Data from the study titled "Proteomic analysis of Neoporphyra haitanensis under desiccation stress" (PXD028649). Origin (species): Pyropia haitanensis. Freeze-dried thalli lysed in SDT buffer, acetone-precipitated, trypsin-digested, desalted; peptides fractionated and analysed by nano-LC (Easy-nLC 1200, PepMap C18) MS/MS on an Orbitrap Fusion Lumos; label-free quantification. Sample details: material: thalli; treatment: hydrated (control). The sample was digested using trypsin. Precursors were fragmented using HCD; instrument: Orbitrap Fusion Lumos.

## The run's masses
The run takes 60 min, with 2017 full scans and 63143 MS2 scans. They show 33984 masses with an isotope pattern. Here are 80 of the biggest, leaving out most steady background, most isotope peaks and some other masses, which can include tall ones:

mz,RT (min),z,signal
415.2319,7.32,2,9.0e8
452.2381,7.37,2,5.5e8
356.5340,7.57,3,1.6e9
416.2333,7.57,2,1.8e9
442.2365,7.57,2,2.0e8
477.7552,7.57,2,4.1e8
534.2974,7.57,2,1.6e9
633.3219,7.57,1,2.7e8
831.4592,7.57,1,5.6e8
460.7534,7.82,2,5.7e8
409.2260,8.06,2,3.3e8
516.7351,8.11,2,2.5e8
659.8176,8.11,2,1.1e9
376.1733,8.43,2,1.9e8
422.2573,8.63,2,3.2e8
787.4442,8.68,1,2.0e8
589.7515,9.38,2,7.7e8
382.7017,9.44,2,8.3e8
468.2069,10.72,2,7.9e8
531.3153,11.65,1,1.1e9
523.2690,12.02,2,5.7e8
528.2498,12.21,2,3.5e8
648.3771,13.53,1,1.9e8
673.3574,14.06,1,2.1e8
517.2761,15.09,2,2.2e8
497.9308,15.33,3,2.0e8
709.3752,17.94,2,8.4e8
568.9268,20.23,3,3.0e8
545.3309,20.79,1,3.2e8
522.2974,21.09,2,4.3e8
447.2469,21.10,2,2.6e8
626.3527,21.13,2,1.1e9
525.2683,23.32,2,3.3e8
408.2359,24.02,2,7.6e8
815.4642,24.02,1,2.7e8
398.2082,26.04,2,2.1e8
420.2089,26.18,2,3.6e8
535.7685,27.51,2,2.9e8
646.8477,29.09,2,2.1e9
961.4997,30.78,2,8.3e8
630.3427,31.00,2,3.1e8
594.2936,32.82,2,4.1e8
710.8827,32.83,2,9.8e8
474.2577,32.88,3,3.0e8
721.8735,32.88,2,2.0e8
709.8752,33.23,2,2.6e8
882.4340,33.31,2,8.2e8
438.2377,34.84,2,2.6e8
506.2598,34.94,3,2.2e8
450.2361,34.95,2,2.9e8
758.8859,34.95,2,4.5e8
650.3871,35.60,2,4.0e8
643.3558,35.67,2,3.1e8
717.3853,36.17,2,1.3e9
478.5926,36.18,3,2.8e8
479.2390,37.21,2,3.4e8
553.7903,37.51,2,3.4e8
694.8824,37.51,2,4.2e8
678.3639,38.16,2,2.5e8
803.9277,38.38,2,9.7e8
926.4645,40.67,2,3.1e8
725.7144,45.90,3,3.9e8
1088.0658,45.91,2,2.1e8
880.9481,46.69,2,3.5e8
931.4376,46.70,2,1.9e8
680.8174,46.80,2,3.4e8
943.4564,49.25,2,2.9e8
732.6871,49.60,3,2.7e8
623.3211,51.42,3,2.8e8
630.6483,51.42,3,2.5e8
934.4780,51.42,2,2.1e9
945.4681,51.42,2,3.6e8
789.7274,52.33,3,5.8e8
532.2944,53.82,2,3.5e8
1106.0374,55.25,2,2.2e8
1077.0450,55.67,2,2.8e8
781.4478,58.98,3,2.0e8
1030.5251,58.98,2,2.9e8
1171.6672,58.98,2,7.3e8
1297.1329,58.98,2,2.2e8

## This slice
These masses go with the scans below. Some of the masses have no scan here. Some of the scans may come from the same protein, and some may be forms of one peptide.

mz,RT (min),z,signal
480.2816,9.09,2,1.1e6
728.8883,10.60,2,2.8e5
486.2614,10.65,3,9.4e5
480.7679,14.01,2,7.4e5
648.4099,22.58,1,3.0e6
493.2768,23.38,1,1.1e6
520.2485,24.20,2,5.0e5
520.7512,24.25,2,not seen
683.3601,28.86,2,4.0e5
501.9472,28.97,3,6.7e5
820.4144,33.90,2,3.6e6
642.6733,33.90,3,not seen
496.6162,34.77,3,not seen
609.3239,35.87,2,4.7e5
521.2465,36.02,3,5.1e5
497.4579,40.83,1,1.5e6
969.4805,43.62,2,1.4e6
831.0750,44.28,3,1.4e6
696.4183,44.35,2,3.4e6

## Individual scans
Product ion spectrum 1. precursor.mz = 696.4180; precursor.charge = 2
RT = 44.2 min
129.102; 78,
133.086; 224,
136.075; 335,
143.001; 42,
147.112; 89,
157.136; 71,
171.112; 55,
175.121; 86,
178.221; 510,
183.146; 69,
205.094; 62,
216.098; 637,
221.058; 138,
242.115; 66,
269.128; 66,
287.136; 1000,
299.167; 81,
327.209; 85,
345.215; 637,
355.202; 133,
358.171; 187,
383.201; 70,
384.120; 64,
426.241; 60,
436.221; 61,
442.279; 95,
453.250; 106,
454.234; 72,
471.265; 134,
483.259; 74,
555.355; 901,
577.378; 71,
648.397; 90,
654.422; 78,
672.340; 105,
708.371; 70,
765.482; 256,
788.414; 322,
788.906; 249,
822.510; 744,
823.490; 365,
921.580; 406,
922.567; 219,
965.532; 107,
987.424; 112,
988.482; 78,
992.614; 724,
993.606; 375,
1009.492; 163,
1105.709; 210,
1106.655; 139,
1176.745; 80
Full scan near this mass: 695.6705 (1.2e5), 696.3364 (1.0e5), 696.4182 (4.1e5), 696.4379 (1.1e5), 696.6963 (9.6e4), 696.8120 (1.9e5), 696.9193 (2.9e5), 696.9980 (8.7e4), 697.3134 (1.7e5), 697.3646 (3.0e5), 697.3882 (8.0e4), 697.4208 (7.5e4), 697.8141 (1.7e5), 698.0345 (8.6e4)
Annotated peaks:
| m/z | ion |
|---|---|
| 147.112 | y(1) +K |
| 345.215 | y(3) +PT |
| 555.355 | y(5) +PL |
| 765.482 | y(7) +PI |
| 822.510 | y(8) +G |
| 921.580 | y(9) +V |
| 992.614 | y(10) +A |
| 1105.709 | y(11) +I |
| 1176.745 | y(12) +A |
| 216.098 | b(2) +TN |
| 287.136 | b(3) +A |
| 471.265 | b(5) +IA |
| 129.102 | y(1)-H2O |
| 327.209 | y(3)-H2O |
| 269.128 | b(3)-H2O |
| 453.250 | b(5)-H2O |
| 454.234 | b(5)-NH3 |
| 171.112 | AV internal |
Peptide call: TNAIAVGPIPLPTK (99%)
Protein: Small ribosomal subunit protein uS10c (rps10, M9PR69, Pyropia haitanensis)

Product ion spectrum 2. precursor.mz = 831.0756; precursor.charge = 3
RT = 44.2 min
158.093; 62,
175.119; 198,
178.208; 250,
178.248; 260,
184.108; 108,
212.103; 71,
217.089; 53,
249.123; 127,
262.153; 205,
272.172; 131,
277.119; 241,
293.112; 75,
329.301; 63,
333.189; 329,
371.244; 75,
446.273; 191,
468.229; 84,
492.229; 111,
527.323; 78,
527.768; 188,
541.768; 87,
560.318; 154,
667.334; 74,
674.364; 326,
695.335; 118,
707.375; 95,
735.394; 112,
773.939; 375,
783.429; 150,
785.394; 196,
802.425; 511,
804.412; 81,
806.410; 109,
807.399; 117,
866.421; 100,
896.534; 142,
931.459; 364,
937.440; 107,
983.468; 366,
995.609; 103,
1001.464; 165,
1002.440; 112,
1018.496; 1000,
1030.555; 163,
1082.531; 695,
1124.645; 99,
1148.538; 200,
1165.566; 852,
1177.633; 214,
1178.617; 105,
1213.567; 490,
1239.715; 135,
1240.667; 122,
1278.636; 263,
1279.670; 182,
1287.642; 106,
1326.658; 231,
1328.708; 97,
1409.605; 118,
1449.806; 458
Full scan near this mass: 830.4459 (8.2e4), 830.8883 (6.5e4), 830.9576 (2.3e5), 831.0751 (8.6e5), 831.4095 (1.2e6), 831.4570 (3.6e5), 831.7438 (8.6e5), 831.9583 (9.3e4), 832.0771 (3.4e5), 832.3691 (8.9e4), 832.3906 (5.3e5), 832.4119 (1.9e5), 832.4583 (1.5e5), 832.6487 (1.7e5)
Annotated peaks:
| m/z | ion |
|---|---|
| 175.119 | y(1) +R |
| 262.153 | y(2) +S |
| 333.189 | y(3) +A |
| 446.273 | y(4) +I |
| 560.318 | y(5) +N |
| 674.364 | y(6) +N |
| 802.425 | y(7) +Q |
| 931.459 | y(8) +E |
| 1018.496 | y(9) +S |
| 1165.566 | y(10) +F |
| 1278.636 | y(11) +L |
| 277.119 | b(2) +FE |
| 983.468 | b(9) |
| 492.229 | b(9)^2 |
| 1082.531 | b(10) +V |
| 541.768 | b(10)^2 |
| 1213.567 | b(11) +M |
| 1326.658 | b(12) +L |
| 158.093 | y(1)-NH3 |
| 785.394 | y(7)-NH3 |
| 1001.464 | y(9)-NH3 |
| 1148.538 | y(10)-NH3 |
| 249.123 | a(2) |
Peptide call: FEAPIHSSNVMLFSEQNNIASR (99%)
Protein: Large ribosomal subunit protein uL24c (rpl24, M9PS09, Pyropia haitanensis)

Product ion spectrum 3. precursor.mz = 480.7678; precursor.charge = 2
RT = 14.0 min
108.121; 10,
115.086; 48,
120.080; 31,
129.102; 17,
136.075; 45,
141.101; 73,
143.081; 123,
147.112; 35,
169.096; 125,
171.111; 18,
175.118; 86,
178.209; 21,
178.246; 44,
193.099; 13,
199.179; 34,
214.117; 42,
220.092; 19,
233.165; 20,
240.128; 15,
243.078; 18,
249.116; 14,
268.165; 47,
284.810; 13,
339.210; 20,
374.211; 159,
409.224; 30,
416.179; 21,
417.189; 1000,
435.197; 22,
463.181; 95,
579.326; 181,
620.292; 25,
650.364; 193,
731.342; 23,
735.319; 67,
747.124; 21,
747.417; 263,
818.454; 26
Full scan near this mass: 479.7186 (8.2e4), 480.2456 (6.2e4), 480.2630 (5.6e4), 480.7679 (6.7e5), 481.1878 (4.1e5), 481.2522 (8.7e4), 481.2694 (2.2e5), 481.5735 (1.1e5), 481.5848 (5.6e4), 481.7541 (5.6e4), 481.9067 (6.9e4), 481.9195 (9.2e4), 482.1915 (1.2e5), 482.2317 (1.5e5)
Annotated peaks:
| m/z | ion |
|---|---|
| 175.118 | y(1) +R |
| 409.224 | y(3) +YA |
| 579.326 | y(5) +VA |
| 650.364 | y(6) +A |
| 747.417 | y(7) +P |
| 374.211 | y(7)^2 |
| 818.454 | y(8) +A |
| 143.081 | b(2) +AA |
| 214.117 | b(3) +A |
| 115.086 | a(2) |
| 268.165 | PAV internal |
| 136.075 | Y immonium |
Peptide call: AAAPAVAYAR (99%)
Protein: Uncharacterized protein (I4F81_011886, A0ACC3CHN7, Pyropia yezoensis)

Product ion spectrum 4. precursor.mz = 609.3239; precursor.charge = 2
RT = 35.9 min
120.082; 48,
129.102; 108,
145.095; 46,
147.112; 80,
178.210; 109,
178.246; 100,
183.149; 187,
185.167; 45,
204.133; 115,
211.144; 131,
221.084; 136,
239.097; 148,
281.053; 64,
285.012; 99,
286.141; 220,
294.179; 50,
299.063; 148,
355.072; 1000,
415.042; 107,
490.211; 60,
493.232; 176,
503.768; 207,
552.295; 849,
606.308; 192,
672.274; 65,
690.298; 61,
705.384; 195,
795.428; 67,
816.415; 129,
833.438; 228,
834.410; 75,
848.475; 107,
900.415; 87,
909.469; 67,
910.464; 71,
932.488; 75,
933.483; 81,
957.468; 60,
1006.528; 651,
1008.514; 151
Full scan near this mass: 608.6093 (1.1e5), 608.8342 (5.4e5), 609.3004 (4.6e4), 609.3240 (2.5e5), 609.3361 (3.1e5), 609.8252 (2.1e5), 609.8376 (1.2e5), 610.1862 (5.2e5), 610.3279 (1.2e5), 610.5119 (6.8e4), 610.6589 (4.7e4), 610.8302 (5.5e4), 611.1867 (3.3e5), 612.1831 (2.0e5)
Annotated peaks:
| m/z | ion |
|---|---|
| 147.112 | y(1) +K |
| 493.232 | y(5) |
| 606.308 | y(6) +I |
| 705.384 | y(7) +V |
| 833.438 | y(8) +Q |
| 932.488 | y(9) +V |
| 286.141 | b(3) +GDL |
| 129.102 | y(1)-H2O |
| 816.415 | y(8)-NH3 |
| 795.428 | b(8)-NH3 |
| 933.483 | y(9) 13C |
Peptide call: GDLVQVISGSDK (99%)
Protein: Large ribosomal subunit protein uL24c (rpl24, M9PS09, Pyropia haitanensis)

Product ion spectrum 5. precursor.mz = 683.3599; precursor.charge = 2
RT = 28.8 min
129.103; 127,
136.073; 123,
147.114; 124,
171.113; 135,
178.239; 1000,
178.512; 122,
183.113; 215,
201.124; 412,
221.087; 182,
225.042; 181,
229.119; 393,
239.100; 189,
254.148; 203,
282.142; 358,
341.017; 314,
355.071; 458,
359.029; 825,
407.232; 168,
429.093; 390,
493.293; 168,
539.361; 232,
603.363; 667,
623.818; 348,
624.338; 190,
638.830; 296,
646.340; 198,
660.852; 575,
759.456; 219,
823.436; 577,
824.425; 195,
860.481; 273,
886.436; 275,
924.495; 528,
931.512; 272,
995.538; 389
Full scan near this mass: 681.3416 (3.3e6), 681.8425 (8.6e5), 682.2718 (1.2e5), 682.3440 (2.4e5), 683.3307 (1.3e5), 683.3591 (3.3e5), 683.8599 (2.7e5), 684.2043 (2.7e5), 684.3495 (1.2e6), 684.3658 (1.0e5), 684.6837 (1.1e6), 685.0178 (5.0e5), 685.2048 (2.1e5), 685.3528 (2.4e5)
Annotated peaks:
| m/z | ion |
|---|---|
| 147.114 | y(1) +K |
| 407.232 | y(3) +M(+15.99)L |
| 603.363 | y(5) +PV |
| 823.436 | y(7) +GY |
| 924.495 | y(8) +T |
| 995.538 | y(9) +A |
| 229.119 | b(2) +EV |
| 129.103 | y(1)-H2O |
| 539.361 | y(5)-CH4SO |
| 282.142 | b(3)-H2O |
| 201.124 | a(2) |
| 136.073 | Y immonium |
Peptide call: EVAAATGYPVM(+15.99)LK (99%)
Protein: Uncharacterized protein (I4F81_004904, A0ACC3BWR3, Pyropia yezoensis)

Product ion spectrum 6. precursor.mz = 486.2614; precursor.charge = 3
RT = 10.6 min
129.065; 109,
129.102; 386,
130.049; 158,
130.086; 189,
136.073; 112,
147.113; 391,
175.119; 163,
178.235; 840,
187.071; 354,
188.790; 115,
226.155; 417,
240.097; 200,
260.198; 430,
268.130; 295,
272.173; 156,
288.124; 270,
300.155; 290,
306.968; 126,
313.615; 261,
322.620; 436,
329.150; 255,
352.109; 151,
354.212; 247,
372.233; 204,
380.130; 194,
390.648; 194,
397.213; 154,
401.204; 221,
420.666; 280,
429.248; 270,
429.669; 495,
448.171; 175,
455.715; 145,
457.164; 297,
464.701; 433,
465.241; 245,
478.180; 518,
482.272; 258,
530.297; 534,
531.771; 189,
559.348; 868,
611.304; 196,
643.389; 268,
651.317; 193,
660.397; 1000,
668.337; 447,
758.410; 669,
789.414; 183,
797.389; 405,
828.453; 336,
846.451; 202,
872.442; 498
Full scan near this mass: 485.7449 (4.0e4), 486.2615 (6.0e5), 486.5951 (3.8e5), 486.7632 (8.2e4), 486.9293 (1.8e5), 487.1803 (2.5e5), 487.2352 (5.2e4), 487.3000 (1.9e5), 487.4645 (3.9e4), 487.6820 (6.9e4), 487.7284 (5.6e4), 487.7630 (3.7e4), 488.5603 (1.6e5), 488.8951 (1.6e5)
Annotated peaks:
| m/z | ion |
|---|---|
| 147.113 | y(1) +K |
| 260.198 | y(2) +I |
| 559.348 | y(5) +GEI |
| 660.397 | y(6) +T |
| 846.451 | y(8) +GE |
| 226.155 | b(2) +KP |
| 354.212 | b(3) +Q |
| 482.272 | b(4) +Q |
| 611.304 | b(5) +E |
| 668.337 | b(6) +G |
| 797.389 | b(7) +E |
| 129.102 | y(1)-H2O |
| 130.086 | y(1)-NH3 |
| 828.453 | y(8)-H2O |
| 465.241 | b(4)-NH3 |
| 651.317 | b(6)-NH3 |
| 300.155 | GEI internal |
| 401.204 | TGEI internal |
Peptide call: KPQQEGETGEIIK (99%)
Protein: Large ribosomal subunit protein uL24c (rpl24, M9PS09, Pyropia haitanensis)

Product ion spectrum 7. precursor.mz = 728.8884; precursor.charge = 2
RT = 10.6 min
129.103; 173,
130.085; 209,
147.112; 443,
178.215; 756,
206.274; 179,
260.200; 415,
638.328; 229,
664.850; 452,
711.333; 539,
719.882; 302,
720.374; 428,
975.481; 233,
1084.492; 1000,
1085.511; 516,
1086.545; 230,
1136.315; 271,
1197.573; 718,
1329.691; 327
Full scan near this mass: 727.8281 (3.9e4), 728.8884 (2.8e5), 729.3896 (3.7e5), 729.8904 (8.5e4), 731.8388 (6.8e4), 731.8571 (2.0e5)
Annotated peaks:
| m/z | ion |
|---|---|
| 147.112 | y(1) +K |
| 260.200 | y(2) +I |
| 975.481 | y(9) |
| 664.850 | y(12)^2 +PQQ |
| 1084.492 | b(10) |
| 1197.573 | b(11) +I |
| 129.103 | y(1)-H2O |
| 130.085 | y(1)-NH3 |
| 1086.545 | y(10)-NH3 |
| 719.882 | precursor-H2O^2 |
| 720.374 | precursor-NH3^2 |
Peptide call: KPQQEGETGEIIK (90%)
Protein: Large ribosomal subunit protein uL24c (rpl24, M9PS09, Pyropia haitanensis)

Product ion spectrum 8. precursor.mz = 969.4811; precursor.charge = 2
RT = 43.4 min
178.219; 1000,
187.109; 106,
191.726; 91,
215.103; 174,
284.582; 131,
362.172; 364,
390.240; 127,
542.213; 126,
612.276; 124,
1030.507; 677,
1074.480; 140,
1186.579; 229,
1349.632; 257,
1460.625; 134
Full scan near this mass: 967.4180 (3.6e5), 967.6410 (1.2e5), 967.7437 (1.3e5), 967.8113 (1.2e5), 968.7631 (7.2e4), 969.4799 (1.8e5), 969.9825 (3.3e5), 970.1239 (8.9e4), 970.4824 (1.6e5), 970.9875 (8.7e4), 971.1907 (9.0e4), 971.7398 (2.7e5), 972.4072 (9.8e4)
Annotated peaks:
| m/z | ion |
|---|---|
| 390.240 | y(4) |
| 1030.507 | y(10) |
| 1186.579 | y(12) +GV |
| 1349.632 | y(13) +Y |
| 215.103 | b(2) +DV |
| 362.172 | b(3) +F |
| 187.109 | a(2) |
| 542.213 | PDEEA internal |
Peptide call: DVFVQYGVPDEEAVTAAK (90%)
Protein: Uncharacterized protein (I4F81_011886, A0ACC3CHN7, Pyropia yezoensis)

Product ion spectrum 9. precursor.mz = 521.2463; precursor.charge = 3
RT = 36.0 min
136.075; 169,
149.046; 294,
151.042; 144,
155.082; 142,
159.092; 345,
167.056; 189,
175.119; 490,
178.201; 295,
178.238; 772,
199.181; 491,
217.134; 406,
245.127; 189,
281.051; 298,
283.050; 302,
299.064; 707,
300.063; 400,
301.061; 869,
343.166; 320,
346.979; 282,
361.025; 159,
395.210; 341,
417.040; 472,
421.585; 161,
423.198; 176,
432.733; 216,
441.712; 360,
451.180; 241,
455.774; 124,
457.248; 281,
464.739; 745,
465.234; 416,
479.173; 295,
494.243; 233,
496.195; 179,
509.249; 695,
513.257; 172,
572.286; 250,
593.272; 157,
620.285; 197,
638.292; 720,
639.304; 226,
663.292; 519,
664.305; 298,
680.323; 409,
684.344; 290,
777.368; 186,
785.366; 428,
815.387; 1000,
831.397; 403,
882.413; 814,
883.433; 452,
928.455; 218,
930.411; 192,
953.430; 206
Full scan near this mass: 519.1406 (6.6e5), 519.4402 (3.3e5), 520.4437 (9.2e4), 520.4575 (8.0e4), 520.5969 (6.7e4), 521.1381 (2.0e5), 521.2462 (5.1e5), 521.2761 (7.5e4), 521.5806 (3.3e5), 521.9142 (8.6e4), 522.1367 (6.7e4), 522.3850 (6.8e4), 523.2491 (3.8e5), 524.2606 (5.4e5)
Annotated peaks:
| m/z | ion |
|---|---|
| 175.119 | y(1) +R |
| 395.210 | y(3) +GY |
| 509.249 | y(4) +N |
| 638.292 | y(5) +E |
| 785.366 | y(6) +F |
| 882.413 | y(7) +P |
| 441.712 | y(7)^2 |
| 496.195 | b(4) |
| 680.323 | b(6) +LA |
| 777.368 | b(7) +P |
| 620.285 | y(5)-H2O |
| 423.198 | DGHL internal |
| 136.075 | Y immonium |
| 159.092 | W immonium |
Peptide call: WDGHLAPFENGYR (99%)
Protein: Uncharacterized protein (I4F81_004904, A0ACC3BWR3, Pyropia yezoensis)

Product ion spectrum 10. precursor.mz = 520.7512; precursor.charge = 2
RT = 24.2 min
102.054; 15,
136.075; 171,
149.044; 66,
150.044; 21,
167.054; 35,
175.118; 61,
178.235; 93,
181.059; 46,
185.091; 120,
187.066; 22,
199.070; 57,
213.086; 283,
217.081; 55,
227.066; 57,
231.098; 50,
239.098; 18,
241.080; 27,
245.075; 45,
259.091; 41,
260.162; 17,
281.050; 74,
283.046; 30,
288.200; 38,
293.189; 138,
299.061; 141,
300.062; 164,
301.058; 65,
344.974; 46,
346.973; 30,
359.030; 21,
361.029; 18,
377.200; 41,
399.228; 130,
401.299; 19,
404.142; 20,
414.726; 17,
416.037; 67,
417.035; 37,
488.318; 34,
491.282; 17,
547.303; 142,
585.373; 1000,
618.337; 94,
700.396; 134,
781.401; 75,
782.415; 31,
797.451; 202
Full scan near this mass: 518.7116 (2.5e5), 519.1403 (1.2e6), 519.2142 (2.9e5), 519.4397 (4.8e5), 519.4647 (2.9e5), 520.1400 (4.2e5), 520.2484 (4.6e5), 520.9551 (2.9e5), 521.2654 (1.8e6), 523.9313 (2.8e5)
Annotated peaks:
| m/z | ion |
|---|---|
| 175.118 | y(1) +R |
| 377.200 | y(3) +MA |
| 547.303 | y(5) +GL |
| 618.337 | y(6) +A |
| 781.401 | y(7) +Y |
| 259.091 | b(2) +EE |
| 241.080 | b(2)-H2O |
| 404.142 | b(3)-H2O |
| 102.054 | a(1) |
| 231.098 | a(2) |
| 136.075 | Y immonium |
Peptide call: EEYAGLMAR at M+1 (99%)
Protein: Uncharacterized protein (I4F81_011886, A0ACC3CHN7, Pyropia yezoensis)

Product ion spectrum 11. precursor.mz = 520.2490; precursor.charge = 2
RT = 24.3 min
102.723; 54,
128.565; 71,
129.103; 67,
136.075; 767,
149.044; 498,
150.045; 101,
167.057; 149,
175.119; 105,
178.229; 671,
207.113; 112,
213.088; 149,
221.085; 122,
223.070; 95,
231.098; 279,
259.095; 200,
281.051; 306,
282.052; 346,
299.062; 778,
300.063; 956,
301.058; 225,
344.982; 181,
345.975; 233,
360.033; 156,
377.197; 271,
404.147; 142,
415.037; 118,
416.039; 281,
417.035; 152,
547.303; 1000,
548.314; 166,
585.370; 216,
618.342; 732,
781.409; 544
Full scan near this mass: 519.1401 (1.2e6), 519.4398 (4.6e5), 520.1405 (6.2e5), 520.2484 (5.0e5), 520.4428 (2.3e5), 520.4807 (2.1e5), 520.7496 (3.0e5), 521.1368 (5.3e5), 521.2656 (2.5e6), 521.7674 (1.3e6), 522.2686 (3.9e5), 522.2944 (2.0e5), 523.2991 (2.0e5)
Annotated peaks:
| m/z | ion |
|---|---|
| 175.119 | y(1) +R |
| 377.197 | y(3) +MA |
| 547.303 | y(5) +GL |
| 618.342 | y(6) +A |
| 781.409 | y(7) +Y |
| 259.095 | b(2) +EE |
| 404.147 | b(3)-H2O |
| 231.098 | a(2) |
| 136.075 | Y immonium |
Peptide call: EEYAGLMAR (90%)
Protein: Uncharacterized protein (I4F81_011886, A0ACC3CHN7, Pyropia yezoensis)

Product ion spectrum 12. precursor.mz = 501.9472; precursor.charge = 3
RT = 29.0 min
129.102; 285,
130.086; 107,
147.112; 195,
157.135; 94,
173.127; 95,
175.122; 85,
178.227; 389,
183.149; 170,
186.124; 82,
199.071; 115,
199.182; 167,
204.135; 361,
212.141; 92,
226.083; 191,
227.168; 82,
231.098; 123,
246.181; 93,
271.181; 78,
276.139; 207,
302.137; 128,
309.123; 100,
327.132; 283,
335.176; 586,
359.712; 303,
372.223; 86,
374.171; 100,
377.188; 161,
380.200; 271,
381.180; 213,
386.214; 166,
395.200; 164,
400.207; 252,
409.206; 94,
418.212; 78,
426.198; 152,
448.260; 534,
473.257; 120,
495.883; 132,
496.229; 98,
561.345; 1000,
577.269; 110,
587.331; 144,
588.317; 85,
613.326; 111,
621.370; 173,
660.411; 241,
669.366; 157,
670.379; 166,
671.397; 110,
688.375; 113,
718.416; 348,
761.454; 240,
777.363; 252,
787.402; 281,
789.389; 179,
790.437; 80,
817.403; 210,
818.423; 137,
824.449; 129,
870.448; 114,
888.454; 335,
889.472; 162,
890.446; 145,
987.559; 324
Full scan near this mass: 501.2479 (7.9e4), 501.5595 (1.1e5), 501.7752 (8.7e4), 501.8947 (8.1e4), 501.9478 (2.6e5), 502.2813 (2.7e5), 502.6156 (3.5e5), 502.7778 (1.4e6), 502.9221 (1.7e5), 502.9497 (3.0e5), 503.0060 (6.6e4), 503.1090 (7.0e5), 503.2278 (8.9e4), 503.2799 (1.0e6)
Annotated peaks:
| m/z | ion |
|---|---|
| 147.112 | y(1) +K |
| 246.181 | y(2) +V |
| 173.127 | y(3)^2 +V |
| 621.370 | y(5) +FE |
| 718.416 | y(6) +P |
| 359.712 | y(6)^2 |
| 987.559 | y(9) +PTA |
| 688.375 | y(12)^2 +IM(+15.99)K |
| 129.102 | y(1)-H2O |
| 130.086 | y(1)-NH3 |
Peptide call: AGIM(+15.99)KPTAPFEVVK (90%)
Protein: Uncharacterized protein (I4F81_011886, A0ACC3CHN7, Pyropia yezoensis)

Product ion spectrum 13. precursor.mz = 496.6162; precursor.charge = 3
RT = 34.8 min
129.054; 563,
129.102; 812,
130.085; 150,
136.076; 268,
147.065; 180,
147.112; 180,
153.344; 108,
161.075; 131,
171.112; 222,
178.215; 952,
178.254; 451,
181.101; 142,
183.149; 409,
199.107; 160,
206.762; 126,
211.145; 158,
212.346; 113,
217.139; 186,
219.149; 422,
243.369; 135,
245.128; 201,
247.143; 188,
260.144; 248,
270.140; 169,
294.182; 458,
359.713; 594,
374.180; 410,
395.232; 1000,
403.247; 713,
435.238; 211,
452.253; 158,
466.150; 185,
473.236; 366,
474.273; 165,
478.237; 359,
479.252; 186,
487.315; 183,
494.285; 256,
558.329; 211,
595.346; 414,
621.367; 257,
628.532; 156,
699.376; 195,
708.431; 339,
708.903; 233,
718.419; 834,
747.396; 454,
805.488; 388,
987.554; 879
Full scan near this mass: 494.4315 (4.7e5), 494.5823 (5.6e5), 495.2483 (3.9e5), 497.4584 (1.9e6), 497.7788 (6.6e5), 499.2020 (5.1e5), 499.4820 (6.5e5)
Compared with scan 12, this peptide measures about 15.99 Da lighter. The peaks in common include scan 12's y(1), y(5), y(6), y(6)^2 and y(9).
Annotated peaks:
| m/z | ion |
|---|---|
| 147.112 | y(1) +K |
| 621.367 | y(5) |
| 718.419 | y(6) +P |
| 359.713 | y(6)^2 |
| 395.232 | y(7)^2 +A |
| 987.554 | y(9) +PT |
| 494.285 | y(9)^2 |
| 558.329 | y(10)^2 +K |
| 708.903 | y(13)^2 +GIM |
| 129.102 | y(1)-H2O |
| 130.085 | y(1)-NH3 |
Peptide call: AGIMKPTAPFEVVK (99%)
Protein: Uncharacterized protein (I4F81_011886, A0ACC3CHN7, Pyropia yezoensis)

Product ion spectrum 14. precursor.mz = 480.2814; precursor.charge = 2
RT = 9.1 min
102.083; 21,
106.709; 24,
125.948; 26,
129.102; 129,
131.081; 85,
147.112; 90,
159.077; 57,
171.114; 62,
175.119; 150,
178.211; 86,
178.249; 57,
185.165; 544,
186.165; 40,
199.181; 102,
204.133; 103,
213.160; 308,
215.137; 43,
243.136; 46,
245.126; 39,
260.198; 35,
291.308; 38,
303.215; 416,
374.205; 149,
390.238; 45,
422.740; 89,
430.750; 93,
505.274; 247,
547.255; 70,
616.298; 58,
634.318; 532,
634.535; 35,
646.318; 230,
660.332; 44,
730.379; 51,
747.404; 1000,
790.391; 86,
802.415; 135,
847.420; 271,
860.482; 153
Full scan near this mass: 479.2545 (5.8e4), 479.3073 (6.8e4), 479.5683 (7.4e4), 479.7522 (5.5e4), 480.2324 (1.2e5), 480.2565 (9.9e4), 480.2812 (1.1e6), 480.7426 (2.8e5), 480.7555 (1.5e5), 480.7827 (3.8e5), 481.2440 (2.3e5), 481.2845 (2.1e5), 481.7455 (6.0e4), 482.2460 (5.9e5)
Annotated peaks:
| m/z | ion |
|---|---|
| 175.119 | y(1) +R |
| 303.215 | y(2) +K |
| 505.274 | y(4) +SD |
| 634.318 | y(5) +E |
| 747.404 | y(6) +I |
| 374.205 | y(6)^2 |
| 860.482 | y(7) +L |
| 430.750 | y(7)^2 |
| 213.160 | b(2) +VL |
| 730.379 | y(6)-NH3 |
| 185.165 | a(2) |
| 243.136 | IE internal |
Peptide call: VLIESDKR (95%)
Protein: Uncharacterized protein (I4F81_011886, A0ACC3CHN7, Pyropia yezoensis)

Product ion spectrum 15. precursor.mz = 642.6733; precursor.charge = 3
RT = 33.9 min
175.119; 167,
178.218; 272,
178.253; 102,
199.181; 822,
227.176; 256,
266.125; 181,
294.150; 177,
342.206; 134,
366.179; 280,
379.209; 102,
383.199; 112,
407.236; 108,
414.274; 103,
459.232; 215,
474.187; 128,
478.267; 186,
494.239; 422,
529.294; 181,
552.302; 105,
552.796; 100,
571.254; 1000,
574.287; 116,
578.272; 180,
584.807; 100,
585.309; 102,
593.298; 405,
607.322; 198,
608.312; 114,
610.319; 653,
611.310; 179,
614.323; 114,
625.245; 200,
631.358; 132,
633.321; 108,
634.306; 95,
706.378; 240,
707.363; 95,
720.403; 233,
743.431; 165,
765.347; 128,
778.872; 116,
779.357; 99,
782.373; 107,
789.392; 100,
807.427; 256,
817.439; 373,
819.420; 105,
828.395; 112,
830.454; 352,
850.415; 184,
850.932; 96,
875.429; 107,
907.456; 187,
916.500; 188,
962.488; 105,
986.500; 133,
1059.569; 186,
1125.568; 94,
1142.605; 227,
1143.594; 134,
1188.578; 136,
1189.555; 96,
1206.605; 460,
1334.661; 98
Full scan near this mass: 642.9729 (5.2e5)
Annotated peaks:
| m/z | ion |
|---|---|
| 294.150 | y(2) +M(+15.99)K |
| 407.236 | y(3) +L |
| 478.267 | y(4) +A |
| 593.298 | y(5) +D |
| 706.378 | y(6) +I |
| 807.427 | y(7) +T |
| 1206.605 | y(11) |
| 1334.661 | y(12) +Q |
| 850.415 | y(15)^2 +DIH |
| 227.176 | b(2) +II |
| 342.206 | b(3) +D |
| 720.403 | b(6) +IHQ |
| 414.274 | y(4)-CH4SO |
| 529.294 | y(5)-CH4SO |
| 743.431 | y(7)-CH4SO |
| 1142.605 | y(11)-CH4SO |
| 1188.578 | y(11)-H2O |
| 199.181 | a(2) |
| 366.179 | DIH internal |
| 379.209 | IHQ internal |
| 494.239 | DIHQ internal |
Peptide call: IIDIHQPSSQTIDALM(+15.99)K (99%)
Protein: Small ribosomal subunit protein uS10c (rps10, M9PR69, Pyropia haitanensis)

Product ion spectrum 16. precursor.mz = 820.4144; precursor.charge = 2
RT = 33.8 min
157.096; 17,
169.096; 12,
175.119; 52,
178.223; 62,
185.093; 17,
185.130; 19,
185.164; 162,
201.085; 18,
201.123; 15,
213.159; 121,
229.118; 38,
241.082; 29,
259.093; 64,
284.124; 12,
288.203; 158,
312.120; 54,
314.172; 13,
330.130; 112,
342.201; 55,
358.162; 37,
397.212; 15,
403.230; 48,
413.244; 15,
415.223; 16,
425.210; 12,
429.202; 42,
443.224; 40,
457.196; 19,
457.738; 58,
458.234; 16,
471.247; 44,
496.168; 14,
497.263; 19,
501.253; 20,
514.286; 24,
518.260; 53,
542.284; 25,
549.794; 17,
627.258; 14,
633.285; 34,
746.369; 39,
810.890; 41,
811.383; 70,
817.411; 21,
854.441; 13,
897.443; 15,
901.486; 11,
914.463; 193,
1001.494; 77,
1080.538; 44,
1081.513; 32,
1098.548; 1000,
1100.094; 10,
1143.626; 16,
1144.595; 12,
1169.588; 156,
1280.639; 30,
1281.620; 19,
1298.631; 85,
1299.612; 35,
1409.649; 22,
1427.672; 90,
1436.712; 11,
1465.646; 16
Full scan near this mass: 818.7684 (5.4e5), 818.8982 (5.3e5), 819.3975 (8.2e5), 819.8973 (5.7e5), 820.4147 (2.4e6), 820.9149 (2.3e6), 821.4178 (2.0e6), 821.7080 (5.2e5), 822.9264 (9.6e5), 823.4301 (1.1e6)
Annotated peaks:
| m/z | ion |
|---|---|
| 175.119 | y(1) +R |
| 288.203 | y(2) +L |
| 403.230 | y(3) +D |
| 518.260 | y(4) +N(+0.98) |
| 633.285 | y(5) +D |
| 746.369 | y(6) +L |
| 817.411 | y(7) +A |
| 914.463 | y(8) +P |
| 457.738 | y(8)^2 |
| 1001.494 | y(9) +S |
| 501.253 | y(9)^2 |
| 1098.548 | y(10) +P |
| 1169.588 | y(11) +A |
| 1298.631 | y(12) +E |
| 1427.672 | y(13) +E |
| 213.159 | b(2) +LV |
| 342.201 | b(3) +E |
| 471.247 | b(4) +E |
| 542.284 | b(5) +A |
| 897.443 | y(8)-NH3 |
| 1080.538 | y(10)-H2O |
| 1081.513 | y(10)-NH3 |
| 1281.620 | y(12)-NH3 |
| 1409.649 | y(13)-H2O |
| 185.164 | a(2) |
| 514.286 | a(5) |
| 157.096 | PS-CO internal |
| 169.096 | AP internal |
| 185.093 | PS internal |
| 185.130 | AL internal |
| 201.123 | VE-CO internal |
| 229.118 | VE internal |
| 241.082 | EE-H2O internal |
| 259.093 | EE internal |
| 312.120 | EEA-H2O internal |
| 330.130 | EEA internal |
| 358.162 | VEE internal |
| 397.212 | PALD internal |
| 429.202 | VEEA internal |
Peptide call: LVEEAPSPALDN(+0.98)DLR (99%)
Protein: Uncharacterized protein (I4F81_004904, A0ACC3BWR3, Pyropia yezoensis)

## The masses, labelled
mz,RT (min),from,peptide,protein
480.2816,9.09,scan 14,VLIESDKR,Uncharacterized protein (A0ACC3CHN7)
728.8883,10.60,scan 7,KPQQEGETGEIIK,rpl24
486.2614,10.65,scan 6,KPQQEGETGEIIK,rpl24
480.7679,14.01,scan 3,AAAPAVAYAR,Uncharacterized protein (A0ACC3CHN7)
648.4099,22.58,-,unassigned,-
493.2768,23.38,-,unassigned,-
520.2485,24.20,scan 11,EEYAGLMAR,Uncharacterized protein (A0ACC3CHN7)
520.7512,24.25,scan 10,EEYAGLMAR at M+1,Uncharacterized protein (A0ACC3CHN7)
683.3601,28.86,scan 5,EVAAATGYPVM(+15.99)LK,Uncharacterized protein (A0ACC3BWR3)
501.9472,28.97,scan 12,AGIM(+15.99)KPTAPFEVVK,Uncharacterized protein (A0ACC3CHN7)
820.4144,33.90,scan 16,LVEEAPSPALDN(+0.98)DLR,Uncharacterized protein (A0ACC3BWR3)
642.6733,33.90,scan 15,IIDIHQPSSQTIDALM(+15.99)K,rps10
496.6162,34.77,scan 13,AGIMKPTAPFEVVK,Uncharacterized protein (A0ACC3CHN7)
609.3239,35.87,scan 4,GDLVQVISGSDK,rpl24
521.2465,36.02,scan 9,WDGHLAPFENGYR,Uncharacterized protein (A0ACC3BWR3)
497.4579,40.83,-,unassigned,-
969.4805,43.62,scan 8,DVFVQYGVPDEEAVTAAK,Uncharacterized protein (A0ACC3CHN7)
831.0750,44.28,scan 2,FEAPIHSSNVMLFSEQNNIASR,rpl24
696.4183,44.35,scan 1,TNAIAVGPIPLPTK,rps10

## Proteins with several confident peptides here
- Scans 1 and 15: 2 peptides of Small ribosomal subunit protein uS10c (rps10, M9PR69, Pyropia haitanensis). These scans cover residues 35-48 and 76-92 of its 105 residues.
- Scans 2, 4, 6 and 7: 3 peptides of Large ribosomal subunit protein uL24c (rpl24, M9PS09, Pyropia haitanensis). These scans cover residues 19-30 and 59-93 of its 116 residues.
- Scans 3, 8, 10, 11, 12, 13 and 14: 5 peptides of Uncharacterized protein (I4F81_011886, A0ACC3CHN7, Pyropia yezoensis). These scans cover residues 45-53, 89-98, 110-135 and 155-168 of its 467 residues.
- Scans 5, 9 and 16: 3 peptides of Uncharacterized protein (I4F81_004904, A0ACC3BWR3, Pyropia yezoensis). These scans cover residues 257-269, 349-363 and 480-492 of its 577 residues.